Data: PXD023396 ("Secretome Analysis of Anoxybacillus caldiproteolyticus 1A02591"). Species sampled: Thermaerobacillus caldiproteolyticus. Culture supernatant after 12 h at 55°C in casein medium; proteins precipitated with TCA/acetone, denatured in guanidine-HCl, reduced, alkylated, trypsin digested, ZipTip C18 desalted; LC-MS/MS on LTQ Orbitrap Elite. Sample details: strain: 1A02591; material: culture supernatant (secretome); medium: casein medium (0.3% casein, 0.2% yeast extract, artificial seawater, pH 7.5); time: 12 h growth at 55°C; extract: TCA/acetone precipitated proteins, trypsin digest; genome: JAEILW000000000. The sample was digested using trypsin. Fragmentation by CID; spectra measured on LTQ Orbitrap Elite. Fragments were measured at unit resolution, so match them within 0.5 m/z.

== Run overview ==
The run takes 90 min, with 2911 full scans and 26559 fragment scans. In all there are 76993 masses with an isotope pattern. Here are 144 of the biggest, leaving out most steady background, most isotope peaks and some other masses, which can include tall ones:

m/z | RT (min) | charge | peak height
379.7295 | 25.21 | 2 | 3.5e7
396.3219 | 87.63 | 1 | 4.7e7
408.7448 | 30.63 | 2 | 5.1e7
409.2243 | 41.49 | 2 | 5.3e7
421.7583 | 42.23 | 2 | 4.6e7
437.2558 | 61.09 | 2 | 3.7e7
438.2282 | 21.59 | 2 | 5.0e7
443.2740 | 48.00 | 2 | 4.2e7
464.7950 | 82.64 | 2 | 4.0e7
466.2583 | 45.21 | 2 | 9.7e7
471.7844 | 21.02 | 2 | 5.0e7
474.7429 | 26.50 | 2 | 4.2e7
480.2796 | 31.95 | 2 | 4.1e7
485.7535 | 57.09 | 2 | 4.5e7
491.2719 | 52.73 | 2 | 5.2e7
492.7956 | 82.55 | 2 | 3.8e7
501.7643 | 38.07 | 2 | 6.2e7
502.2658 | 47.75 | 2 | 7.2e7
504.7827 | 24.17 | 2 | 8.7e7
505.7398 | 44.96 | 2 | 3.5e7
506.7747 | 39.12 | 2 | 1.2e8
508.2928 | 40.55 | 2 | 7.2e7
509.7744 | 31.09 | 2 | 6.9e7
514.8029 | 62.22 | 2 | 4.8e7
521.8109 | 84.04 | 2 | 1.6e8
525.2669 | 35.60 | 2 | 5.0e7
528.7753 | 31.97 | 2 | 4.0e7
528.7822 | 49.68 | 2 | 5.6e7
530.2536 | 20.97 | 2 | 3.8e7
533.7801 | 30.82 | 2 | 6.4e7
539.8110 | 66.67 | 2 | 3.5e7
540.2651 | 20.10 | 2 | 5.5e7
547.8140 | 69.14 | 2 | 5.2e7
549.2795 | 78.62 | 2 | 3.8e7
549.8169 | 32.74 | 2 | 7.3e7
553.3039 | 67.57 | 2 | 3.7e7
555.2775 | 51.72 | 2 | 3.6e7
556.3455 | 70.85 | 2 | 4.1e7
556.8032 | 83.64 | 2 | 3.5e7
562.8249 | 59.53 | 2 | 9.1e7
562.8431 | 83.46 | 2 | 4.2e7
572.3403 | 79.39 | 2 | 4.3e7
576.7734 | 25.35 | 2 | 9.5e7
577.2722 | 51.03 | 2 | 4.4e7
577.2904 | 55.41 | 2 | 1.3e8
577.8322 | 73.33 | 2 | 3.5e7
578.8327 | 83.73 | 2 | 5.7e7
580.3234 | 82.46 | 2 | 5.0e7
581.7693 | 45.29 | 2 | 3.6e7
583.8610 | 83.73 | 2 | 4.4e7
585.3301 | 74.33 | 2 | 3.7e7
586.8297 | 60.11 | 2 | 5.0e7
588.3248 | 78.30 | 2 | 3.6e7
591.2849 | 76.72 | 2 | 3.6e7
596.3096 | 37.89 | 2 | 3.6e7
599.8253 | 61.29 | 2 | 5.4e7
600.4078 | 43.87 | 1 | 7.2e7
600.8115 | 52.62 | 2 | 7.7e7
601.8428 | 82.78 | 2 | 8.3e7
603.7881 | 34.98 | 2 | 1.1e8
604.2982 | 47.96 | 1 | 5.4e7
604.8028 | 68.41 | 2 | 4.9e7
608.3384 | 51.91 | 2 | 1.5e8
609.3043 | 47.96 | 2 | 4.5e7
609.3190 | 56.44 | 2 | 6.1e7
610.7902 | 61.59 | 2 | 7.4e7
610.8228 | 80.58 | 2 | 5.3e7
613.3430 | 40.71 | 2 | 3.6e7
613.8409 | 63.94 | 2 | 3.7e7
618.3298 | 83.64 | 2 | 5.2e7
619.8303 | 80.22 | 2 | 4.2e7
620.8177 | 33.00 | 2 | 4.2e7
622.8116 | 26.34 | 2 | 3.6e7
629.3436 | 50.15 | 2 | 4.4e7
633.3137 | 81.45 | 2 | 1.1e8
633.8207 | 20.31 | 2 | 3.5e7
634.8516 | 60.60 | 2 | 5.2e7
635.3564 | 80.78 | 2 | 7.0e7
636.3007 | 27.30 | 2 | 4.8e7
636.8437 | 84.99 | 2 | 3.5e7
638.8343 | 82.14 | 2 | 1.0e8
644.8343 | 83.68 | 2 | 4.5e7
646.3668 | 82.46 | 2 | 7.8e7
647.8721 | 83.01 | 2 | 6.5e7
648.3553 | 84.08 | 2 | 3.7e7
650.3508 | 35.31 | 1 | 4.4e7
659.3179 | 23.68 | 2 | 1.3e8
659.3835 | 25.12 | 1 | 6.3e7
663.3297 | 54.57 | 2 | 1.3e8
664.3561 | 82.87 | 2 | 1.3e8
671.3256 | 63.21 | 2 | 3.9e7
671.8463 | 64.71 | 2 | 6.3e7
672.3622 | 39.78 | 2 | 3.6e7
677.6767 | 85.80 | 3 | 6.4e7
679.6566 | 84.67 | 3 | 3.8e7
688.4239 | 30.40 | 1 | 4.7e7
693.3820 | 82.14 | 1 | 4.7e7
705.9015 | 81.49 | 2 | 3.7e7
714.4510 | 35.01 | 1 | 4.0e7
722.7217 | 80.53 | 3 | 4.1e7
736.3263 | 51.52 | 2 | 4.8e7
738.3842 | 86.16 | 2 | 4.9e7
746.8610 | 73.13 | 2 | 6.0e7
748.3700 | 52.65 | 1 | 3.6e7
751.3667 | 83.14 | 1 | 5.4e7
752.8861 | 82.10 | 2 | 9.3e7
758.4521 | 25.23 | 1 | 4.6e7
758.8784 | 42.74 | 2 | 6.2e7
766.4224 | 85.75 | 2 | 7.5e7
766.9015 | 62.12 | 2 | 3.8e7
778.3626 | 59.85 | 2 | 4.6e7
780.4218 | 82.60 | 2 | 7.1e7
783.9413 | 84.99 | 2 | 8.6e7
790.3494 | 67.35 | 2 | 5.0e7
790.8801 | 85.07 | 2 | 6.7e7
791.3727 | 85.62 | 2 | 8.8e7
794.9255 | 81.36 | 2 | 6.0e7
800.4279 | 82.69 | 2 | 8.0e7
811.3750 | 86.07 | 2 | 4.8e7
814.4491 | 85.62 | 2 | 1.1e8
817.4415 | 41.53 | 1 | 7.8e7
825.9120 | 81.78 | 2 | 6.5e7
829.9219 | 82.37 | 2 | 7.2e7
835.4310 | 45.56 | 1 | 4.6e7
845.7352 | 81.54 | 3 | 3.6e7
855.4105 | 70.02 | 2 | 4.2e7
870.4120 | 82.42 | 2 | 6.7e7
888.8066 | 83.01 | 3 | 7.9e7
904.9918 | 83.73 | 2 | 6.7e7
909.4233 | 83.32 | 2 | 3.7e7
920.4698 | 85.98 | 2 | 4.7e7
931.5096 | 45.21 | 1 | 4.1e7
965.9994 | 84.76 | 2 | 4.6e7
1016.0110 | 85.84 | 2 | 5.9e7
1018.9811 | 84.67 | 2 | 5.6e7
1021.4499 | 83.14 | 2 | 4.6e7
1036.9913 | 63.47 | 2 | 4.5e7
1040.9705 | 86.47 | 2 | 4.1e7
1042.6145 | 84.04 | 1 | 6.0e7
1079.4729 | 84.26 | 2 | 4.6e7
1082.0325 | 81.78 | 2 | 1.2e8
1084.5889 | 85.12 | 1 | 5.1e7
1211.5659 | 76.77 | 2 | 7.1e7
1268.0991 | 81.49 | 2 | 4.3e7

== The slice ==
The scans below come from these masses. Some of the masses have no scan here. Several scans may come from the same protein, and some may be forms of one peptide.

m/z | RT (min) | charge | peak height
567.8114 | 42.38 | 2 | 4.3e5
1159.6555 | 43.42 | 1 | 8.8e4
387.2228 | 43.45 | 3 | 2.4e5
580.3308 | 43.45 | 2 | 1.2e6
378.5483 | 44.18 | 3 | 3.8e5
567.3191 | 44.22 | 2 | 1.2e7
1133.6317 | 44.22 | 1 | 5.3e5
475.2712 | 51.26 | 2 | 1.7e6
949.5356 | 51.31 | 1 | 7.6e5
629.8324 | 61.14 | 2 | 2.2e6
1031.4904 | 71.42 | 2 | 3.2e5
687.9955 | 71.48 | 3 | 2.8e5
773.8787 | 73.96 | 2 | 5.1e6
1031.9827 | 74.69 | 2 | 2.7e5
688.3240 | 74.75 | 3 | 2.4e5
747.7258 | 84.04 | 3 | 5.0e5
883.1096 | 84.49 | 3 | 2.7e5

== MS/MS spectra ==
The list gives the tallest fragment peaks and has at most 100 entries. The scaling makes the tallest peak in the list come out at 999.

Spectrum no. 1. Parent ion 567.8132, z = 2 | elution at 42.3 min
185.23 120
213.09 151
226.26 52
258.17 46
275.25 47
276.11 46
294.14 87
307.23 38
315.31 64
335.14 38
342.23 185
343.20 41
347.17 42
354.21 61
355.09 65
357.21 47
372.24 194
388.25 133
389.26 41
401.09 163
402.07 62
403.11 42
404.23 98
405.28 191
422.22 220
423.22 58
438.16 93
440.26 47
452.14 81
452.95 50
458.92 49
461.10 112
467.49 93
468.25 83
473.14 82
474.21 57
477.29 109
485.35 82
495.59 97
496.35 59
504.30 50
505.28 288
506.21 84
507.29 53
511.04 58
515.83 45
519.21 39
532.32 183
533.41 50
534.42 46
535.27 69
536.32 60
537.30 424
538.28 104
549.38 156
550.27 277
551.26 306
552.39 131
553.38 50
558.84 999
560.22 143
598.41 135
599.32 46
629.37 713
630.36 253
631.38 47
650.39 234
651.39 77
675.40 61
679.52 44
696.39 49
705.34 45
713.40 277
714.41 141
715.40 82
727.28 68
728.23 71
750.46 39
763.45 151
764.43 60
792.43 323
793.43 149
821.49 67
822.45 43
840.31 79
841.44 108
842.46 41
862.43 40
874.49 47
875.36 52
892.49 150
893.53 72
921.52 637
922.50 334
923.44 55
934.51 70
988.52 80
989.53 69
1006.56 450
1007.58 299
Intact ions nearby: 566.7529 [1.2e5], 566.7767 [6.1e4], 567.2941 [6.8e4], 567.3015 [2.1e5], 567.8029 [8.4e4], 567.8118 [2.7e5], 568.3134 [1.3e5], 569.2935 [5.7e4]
Fragment matches: y2 (294.14) | y3 (422.22) | y4 (537.30) | y5 (650.39) | y6 (763.45) | y7 (892.49) | y8 (1006.56) | b3 (372.24) | b4 (485.35) | b5 (598.41) | b6 (713.40) | b7 (841.44) | y3-H2O (404.23) | y3-NH3 (405.28) | y7-H2O (874.49) | b3-H2O (354.21) | b3-NH3 (355.09) | b6-NH3 (696.39) | parent-H2O²⁺ (558.84) | y3 iso1 (423.22) | y4 iso1 (538.28) | b5 iso1 (599.32) | y5 iso1 (651.39) | b6 iso1 (714.41) | y6 iso1 (764.43) | b7 iso1 (842.46) | y7 iso1 (893.53) | y8 iso1 (1007.58)
Putative IDs:
#1 KNEIIN(deam)QFK	99%
Protein: Small ribosomal subunit protein uS15 (rpsO, A0A7V9Z4U2, Thermaerobacillus caldiproteolyticus)

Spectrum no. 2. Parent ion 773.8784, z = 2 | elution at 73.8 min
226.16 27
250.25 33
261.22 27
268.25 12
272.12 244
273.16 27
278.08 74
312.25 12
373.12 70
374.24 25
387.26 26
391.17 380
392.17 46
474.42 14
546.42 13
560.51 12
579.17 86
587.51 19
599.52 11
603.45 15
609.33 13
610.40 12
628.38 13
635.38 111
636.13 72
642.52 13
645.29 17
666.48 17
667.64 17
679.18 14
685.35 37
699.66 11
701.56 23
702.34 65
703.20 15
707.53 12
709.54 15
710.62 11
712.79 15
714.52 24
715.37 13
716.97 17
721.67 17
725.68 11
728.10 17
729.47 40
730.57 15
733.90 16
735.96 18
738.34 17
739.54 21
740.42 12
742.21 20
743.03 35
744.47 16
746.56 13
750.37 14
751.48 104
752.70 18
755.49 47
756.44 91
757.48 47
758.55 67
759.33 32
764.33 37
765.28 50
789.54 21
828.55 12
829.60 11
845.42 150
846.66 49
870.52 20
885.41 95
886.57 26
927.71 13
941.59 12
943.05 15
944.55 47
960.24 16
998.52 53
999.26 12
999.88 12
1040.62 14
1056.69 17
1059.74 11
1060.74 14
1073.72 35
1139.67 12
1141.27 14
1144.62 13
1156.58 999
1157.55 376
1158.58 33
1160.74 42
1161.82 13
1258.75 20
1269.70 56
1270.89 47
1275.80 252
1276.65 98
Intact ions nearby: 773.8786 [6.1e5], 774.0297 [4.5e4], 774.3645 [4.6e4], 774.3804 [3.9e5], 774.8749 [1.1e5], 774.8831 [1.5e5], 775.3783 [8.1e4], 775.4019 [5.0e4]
Fragment matches: y2 (272.12) | y3 (387.26) | y8 (845.42) | y9 (944.55) | y11 (1156.58) | y11²⁺ (579.17) | y12 (1269.70) | y12²⁺ (635.38) | b2 (278.08) | b3 (391.17) | b6 (702.34) | b7 (789.54) | b12 (1275.80) | b2-NH3 (261.22) | b3-H2O (373.12) | b6-NH3 (685.35) | a2 (250.25) | b3 iso1 (392.17) | b6 iso1 (703.20) | y11 iso1 (1157.55) | y12 iso1 (1270.89) | b12 iso1 (1276.65)
Putative IDs:
#1 NYLPDVSGNLSDPR	99%
Protein: Polyamine aminopropyltransferase (speE, A0A7V9Z849, Thermaerobacillus caldiproteolyticus)

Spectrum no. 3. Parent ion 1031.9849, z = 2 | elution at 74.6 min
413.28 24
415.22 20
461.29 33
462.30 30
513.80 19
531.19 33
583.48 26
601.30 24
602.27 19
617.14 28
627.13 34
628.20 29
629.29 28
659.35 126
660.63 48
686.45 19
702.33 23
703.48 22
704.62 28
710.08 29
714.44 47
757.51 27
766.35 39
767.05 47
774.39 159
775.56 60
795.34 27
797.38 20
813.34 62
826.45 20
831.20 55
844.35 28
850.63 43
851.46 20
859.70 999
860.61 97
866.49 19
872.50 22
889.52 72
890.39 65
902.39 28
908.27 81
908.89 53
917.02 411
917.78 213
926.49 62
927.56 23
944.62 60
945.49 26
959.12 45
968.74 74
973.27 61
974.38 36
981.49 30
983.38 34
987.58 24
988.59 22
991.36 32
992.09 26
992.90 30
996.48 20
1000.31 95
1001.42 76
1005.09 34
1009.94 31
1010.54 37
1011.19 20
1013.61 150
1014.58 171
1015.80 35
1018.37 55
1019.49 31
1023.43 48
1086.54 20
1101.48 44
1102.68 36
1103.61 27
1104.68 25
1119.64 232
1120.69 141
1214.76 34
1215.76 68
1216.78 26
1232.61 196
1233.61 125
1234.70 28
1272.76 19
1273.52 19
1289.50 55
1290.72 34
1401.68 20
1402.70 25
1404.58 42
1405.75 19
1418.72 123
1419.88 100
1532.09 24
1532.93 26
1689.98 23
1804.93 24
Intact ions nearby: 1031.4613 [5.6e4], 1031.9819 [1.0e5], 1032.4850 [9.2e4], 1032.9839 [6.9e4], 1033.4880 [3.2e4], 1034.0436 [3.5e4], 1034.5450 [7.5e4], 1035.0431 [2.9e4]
Fragment matches: y5 (659.35) | y6 (774.39) | y7 (889.52) | y9 (1119.64) | y10 (1232.61) | y11 (1418.72) | y14²⁺ (859.70) | y15²⁺ (917.02) | y16²⁺ (981.49) | b11 (1289.50) | b12 (1404.58) | y7-NH3 (872.50) | y9-H2O (1101.48) | y11-NH3 (1401.68) | b7-H2O (813.34) | b8-H2O (926.49) | y6 iso1 (775.56) | y9 iso1 (1120.69) | y10 iso1 (1233.61) | b12 iso1 (1405.75) | y11 iso1 (1419.88)
Putative IDs:
#1 TEN(deam)GELWLTEDDRENLK	90%
Protein: Polyamine aminopropyltransferase (speE, A0A7V9Z849, Thermaerobacillus caldiproteolyticus)

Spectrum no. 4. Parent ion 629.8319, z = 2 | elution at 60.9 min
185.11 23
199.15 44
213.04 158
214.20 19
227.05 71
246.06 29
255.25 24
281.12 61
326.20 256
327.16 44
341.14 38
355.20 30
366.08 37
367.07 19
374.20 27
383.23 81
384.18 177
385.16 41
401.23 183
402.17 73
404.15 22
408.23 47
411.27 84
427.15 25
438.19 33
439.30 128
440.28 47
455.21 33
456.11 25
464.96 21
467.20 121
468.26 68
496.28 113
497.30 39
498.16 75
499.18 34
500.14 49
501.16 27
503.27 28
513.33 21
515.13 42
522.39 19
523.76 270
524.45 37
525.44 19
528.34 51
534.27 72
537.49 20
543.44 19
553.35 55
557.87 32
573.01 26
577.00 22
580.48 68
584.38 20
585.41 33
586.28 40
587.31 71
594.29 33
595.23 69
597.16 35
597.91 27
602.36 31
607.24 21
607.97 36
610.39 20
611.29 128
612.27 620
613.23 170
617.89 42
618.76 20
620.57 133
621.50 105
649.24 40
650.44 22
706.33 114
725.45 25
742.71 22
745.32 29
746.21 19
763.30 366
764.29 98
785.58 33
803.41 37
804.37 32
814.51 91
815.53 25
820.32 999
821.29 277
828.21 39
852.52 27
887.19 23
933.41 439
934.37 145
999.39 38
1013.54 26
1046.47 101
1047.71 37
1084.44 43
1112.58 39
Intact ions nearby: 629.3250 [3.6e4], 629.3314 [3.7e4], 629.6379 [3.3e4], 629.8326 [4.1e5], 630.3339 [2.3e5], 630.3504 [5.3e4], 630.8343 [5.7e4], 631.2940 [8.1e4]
Fragment matches: y2 (246.06) | y4 (374.20) | y5 (534.27) | y6 (649.24) | y7 (706.33) | y8 (763.30) | y9 (820.32) | y10 (933.41) | y10²⁺ (467.20) | y11 (1046.47) | y11²⁺ (523.76) | b2 (213.04) | b3 (326.20) | b4 (439.30) | b5 (496.28) | b6 (553.35) | b7 (610.39) | b8 (725.45) | b11 (1013.54) | b12 (1084.44) | y8-H2O (745.32) | a2 (185.11) | a4 (411.27) | parent-H2O²⁺ (620.57) | b4 iso1 (440.28) | b5 iso1 (497.30) | y6 iso1 (650.44) | y8 iso1 (764.29) | y9 iso1 (821.29) | y10 iso1 (934.37)
Putative IDs:
#1 VLIIGGGDC(cam)GAAR	99%
Protein: Polyamine aminopropyltransferase (speE, A0A7V9Z849, Thermaerobacillus caldiproteolyticus)

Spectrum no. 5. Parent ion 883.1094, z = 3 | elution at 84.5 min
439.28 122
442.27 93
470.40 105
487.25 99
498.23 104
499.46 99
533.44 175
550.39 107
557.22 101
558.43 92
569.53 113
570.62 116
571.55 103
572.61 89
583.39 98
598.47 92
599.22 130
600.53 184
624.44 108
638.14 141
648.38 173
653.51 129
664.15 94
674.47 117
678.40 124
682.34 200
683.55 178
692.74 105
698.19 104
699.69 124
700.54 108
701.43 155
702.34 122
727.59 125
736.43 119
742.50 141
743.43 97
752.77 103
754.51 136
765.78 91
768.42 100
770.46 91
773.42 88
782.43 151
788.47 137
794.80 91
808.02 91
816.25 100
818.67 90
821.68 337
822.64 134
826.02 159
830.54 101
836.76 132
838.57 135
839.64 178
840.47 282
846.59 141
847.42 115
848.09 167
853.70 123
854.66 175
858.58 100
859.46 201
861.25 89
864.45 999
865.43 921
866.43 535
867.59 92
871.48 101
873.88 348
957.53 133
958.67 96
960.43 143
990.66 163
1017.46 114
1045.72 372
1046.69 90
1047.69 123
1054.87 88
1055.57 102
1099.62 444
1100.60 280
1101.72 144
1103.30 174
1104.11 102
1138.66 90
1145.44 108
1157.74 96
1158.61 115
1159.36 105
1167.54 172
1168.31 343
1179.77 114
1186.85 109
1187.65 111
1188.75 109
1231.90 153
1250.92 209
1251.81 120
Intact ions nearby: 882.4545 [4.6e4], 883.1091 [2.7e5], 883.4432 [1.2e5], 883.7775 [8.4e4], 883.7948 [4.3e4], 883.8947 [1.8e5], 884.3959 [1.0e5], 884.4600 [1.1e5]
Fragment matches: y6 (742.50) | y9 (1099.62) | y12²⁺ (701.43) | y16²⁺ (960.43) | y18²⁺ (1045.72) | y19²⁺ (1103.30) | y20²⁺ (1167.54) | y21³⁺ (821.68) | b4 (442.27) | b5 (557.22) | b8 (858.58) | b9 (957.53) | b9 iso1 (958.67) | y9 iso1 (1100.60)
Putative IDs:
#1 ALKEDGLMVC(cam)QSQSPIFHMDVLK via the M+1 peak	99%
Protein: Polyamine aminopropyltransferase (speE, A0A7V9Z849, Thermaerobacillus caldiproteolyticus)

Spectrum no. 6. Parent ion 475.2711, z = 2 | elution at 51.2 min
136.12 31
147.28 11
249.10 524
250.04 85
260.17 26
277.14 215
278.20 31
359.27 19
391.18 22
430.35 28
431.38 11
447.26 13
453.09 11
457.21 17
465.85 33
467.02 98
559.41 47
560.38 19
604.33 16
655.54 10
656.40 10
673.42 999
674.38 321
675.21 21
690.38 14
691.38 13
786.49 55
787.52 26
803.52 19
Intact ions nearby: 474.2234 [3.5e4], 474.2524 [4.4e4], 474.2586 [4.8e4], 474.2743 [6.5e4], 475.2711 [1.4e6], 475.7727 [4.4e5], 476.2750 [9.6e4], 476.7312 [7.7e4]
Fragment matches: y3 (359.27) | y4 (430.35) | y5 (559.41) | y6 (673.42) | b2 (277.14) | b3 (391.18) | b6 (690.38) | a2 (249.10) | parent-NH3²⁺ (467.02) | y4 iso1 (431.38) | y5 iso1 (560.38) | y6 iso1 (674.38)
Putative IDs:
#1 YINEAVLK	99%
Protein: Polyamine aminopropyltransferase (speE, A0A7V9Z849, Thermaerobacillus caldiproteolyticus)

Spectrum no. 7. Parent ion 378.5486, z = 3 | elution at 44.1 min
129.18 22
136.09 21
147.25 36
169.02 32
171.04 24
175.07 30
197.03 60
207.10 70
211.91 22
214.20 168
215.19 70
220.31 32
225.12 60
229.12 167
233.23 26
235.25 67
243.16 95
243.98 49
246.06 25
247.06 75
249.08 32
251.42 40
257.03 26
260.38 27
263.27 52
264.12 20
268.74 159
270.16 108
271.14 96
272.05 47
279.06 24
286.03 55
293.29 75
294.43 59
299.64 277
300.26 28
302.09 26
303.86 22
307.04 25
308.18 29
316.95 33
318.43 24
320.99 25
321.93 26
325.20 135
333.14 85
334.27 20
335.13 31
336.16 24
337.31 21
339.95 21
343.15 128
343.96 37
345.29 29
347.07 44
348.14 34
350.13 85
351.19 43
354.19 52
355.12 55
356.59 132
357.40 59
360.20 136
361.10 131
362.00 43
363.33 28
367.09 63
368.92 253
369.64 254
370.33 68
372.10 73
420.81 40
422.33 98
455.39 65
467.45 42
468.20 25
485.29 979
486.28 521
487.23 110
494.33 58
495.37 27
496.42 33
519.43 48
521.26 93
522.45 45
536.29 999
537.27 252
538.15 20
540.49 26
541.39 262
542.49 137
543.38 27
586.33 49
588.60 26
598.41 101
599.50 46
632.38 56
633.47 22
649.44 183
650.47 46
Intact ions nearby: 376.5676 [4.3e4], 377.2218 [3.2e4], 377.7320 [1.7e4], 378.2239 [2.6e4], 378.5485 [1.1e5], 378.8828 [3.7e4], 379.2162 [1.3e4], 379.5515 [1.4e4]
Against scan 1, the neutral mass is about 0.99 Da lighter. Shared peaks include that scan's b4, b5 and y3.
Fragment matches: y3 (422.33) | y4 (536.29) | y4²⁺ (268.74) | y5 (649.44) | y5²⁺ (325.20) | b4 (485.29) | b5 (598.41) | b5²⁺ (299.64) | b6²⁺ (356.59) | b2 or b4²⁺ (243.16) | y4 iso1 (537.27) | b5 iso1 (599.50) | y5 iso1 (650.47)
Putative IDs:
#1 KNEIINQFK	99%
Protein: Small ribosomal subunit protein uS15 (rpsO, A0A7V9Z4U2, Thermaerobacillus caldiproteolyticus)

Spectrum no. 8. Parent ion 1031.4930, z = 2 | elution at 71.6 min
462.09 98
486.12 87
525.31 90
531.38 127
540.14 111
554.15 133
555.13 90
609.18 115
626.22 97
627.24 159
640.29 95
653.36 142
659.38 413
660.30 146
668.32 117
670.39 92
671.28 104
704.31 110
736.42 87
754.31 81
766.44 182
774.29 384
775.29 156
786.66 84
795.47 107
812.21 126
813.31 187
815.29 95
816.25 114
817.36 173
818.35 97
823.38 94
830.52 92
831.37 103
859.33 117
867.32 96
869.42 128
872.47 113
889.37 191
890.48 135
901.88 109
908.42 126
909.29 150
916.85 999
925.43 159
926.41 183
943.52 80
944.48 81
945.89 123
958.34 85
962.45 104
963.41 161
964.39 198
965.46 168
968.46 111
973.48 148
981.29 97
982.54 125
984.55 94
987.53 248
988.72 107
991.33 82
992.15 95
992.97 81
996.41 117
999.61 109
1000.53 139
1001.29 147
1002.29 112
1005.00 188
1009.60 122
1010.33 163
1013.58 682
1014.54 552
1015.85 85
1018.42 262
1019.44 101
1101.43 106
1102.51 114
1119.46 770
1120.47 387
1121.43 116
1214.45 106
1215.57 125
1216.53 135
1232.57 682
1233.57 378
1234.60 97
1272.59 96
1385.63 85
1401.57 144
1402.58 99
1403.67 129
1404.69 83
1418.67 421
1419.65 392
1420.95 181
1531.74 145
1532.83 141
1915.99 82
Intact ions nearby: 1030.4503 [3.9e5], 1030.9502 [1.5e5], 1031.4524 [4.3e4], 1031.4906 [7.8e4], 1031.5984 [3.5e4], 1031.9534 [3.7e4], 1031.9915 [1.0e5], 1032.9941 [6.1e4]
Against scan 3, this peptide measures about 0.98 Da lighter. The peaks in common include that scan's y5, y6, y7, y9, y10, y11, y14²⁺ and y15²⁺.
Fragment matches: y5 (659.38) | y6 (774.29) | y7 (889.37) | y8 (1018.42) | y9 (1119.46) | y10 (1232.57) | y11 (1418.67) | y12 (1531.74) | y12²⁺ (766.44) | y14²⁺ (859.33) | y15²⁺ (916.85) | b8 (943.52) | b12 (1403.67) | y9-H2O (1101.43) | y10-NH3 (1215.57) | y11-NH3 (1401.57) | b6-H2O (626.22) | b6-NH3 (627.24) | b7-H2O (812.21) | b7-NH3 (813.31) | b8-H2O (925.43) | b8-NH3 (926.41) | b12-H2O (1385.63) | y5 iso1 (660.30) | y6 iso1 (775.29) | y7 iso1 (890.48) | y8 iso1 (1019.44) | y9 iso1 (1120.47) | y10 iso1 (1233.57) | y11-NH3 iso1 (1402.58) | b12 iso1 (1404.69) | y11 iso1 (1419.65) | y12 iso1 (1532.83)
Putative IDs:
#1 TENGELWLTEDDRENLK	99%
Protein: Polyamine aminopropyltransferase (speE, A0A7V9Z849, Thermaerobacillus caldiproteolyticus)

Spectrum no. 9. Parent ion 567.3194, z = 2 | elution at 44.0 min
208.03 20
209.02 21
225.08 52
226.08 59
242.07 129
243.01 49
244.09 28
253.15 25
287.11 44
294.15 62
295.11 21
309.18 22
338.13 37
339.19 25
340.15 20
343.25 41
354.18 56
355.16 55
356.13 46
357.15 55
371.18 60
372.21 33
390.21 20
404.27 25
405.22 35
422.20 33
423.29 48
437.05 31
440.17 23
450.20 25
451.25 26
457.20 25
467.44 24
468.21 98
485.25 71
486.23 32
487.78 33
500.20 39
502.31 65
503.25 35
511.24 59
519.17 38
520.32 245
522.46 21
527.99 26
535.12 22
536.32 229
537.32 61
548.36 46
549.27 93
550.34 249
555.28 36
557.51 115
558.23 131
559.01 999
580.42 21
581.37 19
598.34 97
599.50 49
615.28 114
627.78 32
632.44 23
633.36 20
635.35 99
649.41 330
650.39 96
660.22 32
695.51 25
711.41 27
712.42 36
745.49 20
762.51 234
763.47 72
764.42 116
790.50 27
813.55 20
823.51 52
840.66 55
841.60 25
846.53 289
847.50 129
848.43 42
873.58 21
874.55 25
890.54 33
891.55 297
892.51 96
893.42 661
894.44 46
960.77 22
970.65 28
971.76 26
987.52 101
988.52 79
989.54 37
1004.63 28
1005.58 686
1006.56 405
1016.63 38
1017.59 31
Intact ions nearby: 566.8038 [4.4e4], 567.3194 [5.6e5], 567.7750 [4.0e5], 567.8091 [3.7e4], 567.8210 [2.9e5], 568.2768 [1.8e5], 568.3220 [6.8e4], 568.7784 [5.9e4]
Same neutral mass as scan 7, in a different charge state and at about the same time. The peaks in common include scan 7's b5, y3, y4 and y5.
Fragment matches: y2 (294.15) | y3 (422.20) | y4 (536.32) | y5 (649.41) | y6 (762.51) | y7 (891.55) | y8 (1005.58) | b5 (598.34) | b6 (712.42) | b8 (987.52) | y3-H2O (404.27) | y3-NH3 (405.22) | y6-NH3 (745.49) | y7-H2O (873.58) | y7-NH3 (874.55) | b2-H2O (225.08) | b2-NH3 (226.08) | b3-H2O (354.18) | b4-NH3 (468.21) | b5-H2O (580.42) | b6-NH3 (695.51) | b7-NH3 (823.51) | parent-H2O²⁺ (558.23) | y4 iso1 (537.32) | b5 iso1 (599.50) | y5 iso1 (650.39) | y6 iso1 (763.47) | y7 iso1 (892.51) | y8 iso1 (1006.56)
Putative IDs:
#1 KNEIINQFK	99%
Protein: Small ribosomal subunit protein uS15 (rpsO, A0A7V9Z4U2, Thermaerobacillus caldiproteolyticus)

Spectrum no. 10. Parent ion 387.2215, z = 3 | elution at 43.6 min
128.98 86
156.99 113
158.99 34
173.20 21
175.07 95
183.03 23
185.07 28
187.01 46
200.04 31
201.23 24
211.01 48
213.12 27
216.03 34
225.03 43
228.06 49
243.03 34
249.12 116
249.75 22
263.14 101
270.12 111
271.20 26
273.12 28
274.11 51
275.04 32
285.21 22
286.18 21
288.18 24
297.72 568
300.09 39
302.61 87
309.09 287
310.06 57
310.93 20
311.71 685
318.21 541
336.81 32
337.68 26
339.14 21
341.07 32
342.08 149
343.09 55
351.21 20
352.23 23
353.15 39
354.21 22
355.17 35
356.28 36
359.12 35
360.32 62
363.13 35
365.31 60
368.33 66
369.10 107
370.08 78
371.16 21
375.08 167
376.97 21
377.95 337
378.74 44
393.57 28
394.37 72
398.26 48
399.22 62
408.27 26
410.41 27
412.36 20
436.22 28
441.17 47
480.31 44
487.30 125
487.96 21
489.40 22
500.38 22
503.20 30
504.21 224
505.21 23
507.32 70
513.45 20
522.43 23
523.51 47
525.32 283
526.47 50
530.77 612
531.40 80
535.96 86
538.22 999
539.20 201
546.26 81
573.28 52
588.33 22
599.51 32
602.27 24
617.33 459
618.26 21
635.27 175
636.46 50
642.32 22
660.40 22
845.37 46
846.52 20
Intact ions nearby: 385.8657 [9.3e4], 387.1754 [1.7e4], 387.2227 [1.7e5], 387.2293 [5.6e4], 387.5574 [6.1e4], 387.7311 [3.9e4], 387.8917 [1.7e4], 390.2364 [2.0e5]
Fragment matches: y3 (441.17) | y4 (538.22) | y5 (635.27) | y5²⁺ (318.21) | y6²⁺ (375.08) | y7 (845.37) | y8²⁺ (487.30) | y9²⁺ (530.77) | b2 (187.01) | b4 (412.36) | b5 (525.32) | b5²⁺ (263.14) | b6²⁺ (311.71) | y1-H2O (128.98) | b6-H2O²⁺ (302.61) | b5 iso1 (526.47) | y4 iso1 (539.20) | y5 iso1 (636.46) | y7 iso1 (846.52)
Putative IDs:
#1 VSKPLPPYMK	99%
Protein: Polyamine aminopropyltransferase (speE, A0A7V9Z849, Thermaerobacillus caldiproteolyticus)

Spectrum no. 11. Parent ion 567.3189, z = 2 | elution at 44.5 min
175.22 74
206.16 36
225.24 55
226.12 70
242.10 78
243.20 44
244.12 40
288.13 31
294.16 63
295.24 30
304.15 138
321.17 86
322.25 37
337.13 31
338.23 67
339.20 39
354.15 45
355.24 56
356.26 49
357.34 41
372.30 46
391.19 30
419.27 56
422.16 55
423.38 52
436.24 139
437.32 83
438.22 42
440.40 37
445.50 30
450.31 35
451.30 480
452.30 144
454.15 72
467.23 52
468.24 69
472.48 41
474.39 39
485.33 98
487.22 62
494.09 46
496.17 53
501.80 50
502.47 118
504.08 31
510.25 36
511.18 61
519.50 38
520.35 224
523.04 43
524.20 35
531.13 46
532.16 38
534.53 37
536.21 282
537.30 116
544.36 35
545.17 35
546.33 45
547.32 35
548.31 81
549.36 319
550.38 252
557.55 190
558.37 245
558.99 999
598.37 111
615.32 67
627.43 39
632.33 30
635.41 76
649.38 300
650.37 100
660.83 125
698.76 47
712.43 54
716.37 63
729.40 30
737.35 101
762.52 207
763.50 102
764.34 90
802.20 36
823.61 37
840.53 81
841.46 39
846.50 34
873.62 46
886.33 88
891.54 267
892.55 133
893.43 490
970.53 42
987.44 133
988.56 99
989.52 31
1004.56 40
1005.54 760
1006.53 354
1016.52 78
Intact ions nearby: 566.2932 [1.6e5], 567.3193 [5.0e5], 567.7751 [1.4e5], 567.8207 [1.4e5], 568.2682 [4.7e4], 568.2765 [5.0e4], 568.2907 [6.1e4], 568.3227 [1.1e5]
The same neutral mass as scan 7, in a different charge state and at about the same time. Shared peaks include that scan's b4, b5, y3, y4 and y5.
Fragment matches: y2 (294.16) | y3 (422.16) | y4 (536.21) | y5 (649.38) | y6 (762.52) | y7 (891.54) | y8 (1005.54) | b3 (372.30) | b4 (485.33) | b5 (598.37) | b6 (712.43) | b7 (840.53) | b8 (987.44) | y5-NH3 (632.33) | b2-H2O (225.24) | b2-NH3 (226.12) | b3-H2O (354.15) | b3-NH3 (355.24) | b4-H2O (467.23) | b4-NH3 (468.24) | b8-NH3 (970.53) | parent-H2O²⁺ (558.37) | y4 iso1 (537.30) | y5 iso1 (650.37) | y6 iso1 (763.50) | b7 iso1 (841.46) | y7 iso1 (892.55) | y8 iso1 (1006.53)
Putative IDs:
#1 KNEIINQFK	99%
Protein: Small ribosomal subunit protein uS15 (rpsO, A0A7V9Z4U2, Thermaerobacillus caldiproteolyticus)

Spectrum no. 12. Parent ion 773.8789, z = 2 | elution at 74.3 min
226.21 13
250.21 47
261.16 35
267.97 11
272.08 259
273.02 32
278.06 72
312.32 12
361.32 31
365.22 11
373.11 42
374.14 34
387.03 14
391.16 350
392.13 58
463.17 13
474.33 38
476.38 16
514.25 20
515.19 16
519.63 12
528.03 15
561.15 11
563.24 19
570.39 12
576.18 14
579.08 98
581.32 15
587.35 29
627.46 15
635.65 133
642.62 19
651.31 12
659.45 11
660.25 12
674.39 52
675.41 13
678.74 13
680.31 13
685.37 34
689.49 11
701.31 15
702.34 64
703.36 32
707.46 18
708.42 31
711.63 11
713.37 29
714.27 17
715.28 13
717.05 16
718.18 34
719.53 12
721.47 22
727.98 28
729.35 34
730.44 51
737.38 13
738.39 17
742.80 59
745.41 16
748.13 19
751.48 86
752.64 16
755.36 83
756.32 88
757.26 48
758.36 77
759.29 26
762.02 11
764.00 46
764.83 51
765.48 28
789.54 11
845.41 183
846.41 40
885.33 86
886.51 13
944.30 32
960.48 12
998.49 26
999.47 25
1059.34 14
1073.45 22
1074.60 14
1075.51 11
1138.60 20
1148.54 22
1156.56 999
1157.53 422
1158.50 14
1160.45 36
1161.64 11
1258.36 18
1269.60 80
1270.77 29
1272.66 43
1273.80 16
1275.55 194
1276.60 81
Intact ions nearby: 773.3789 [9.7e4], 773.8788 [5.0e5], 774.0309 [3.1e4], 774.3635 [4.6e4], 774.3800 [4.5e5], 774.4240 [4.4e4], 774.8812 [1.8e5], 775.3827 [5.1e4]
The same precursor as scan 2. Shared peaks include scan 2's b6, b12, y2, y8, y11, y11²⁺, y12 and y12²⁺.
Fragment matches: y2 (272.08) | y4 (474.33) | y5 (587.35) | y7 (758.36) | y8 (845.41) | y11 (1156.56) | y11²⁺ (579.08) | y12 (1269.60) | y12²⁺ (635.65) | b2 (278.06) | b3 (391.16) | b6 (702.34) | b8 (846.41) | b10 (1073.45) | b11 (1160.45) | b12 (1275.55) | b2-NH3 (261.16) | b3-H2O (373.11) | b6-NH3 (685.37) | a2 (250.21) | a6 (674.39) | parent-H2O²⁺ (764.83) | b3 iso1 (392.13) | b6 iso1 (703.36) | y7 iso1 (759.29) | b10 iso1 (1074.60) | y11 iso1 (1157.53) | b11 iso1 (1161.64) | y12 iso1 (1270.77) | b12 iso1 (1276.60)
Putative IDs:
#1 NYLPDVSGNLSDPR	99%
Protein: Polyamine aminopropyltransferase (speE, A0A7V9Z849, Thermaerobacillus caldiproteolyticus)

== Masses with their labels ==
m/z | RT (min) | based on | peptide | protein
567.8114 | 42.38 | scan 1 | KNEIIN(deam)QFK | rpsO
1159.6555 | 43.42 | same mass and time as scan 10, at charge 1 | VSKPLPPYMK | speE
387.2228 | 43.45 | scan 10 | VSKPLPPYMK | speE
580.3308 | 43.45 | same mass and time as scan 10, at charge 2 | VSKPLPPYMK | speE
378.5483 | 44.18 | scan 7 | KNEIINQFK | rpsO
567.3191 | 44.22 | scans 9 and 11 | KNEIINQFK | rpsO
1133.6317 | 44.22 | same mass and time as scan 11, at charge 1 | KNEIINQFK | rpsO
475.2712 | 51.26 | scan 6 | YINEAVLK | speE
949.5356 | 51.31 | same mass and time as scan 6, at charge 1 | YINEAVLK | speE
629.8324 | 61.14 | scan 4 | VLIIGGGDC(cam)GAAR | speE
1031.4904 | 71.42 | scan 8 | TENGELWLTEDDRENLK | speE
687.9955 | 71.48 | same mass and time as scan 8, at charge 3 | TENGELWLTEDDRENLK | speE
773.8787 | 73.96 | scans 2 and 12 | NYLPDVSGNLSDPR | speE
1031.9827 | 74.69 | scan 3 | TEN(deam)GELWLTEDDRENLK | speE
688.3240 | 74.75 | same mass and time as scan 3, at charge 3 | TEN(deam)GELWLTEDDRENLK | speE
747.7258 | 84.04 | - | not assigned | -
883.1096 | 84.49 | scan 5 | ALKEDGLMVC(cam)QSQSPIFHMDVLK via the M+1 peak | speE

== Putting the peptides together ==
- Scans 2, 3, 4, 5, 6, 8, 10 and 12: 6 peptides of Polyamine aminopropyltransferase (speE, A0A7V9Z849, Thermaerobacillus caldiproteolyticus). These scans cover residues 4-30, 95-107, 133-146, 194-216 and 268-275 of its 289 residues.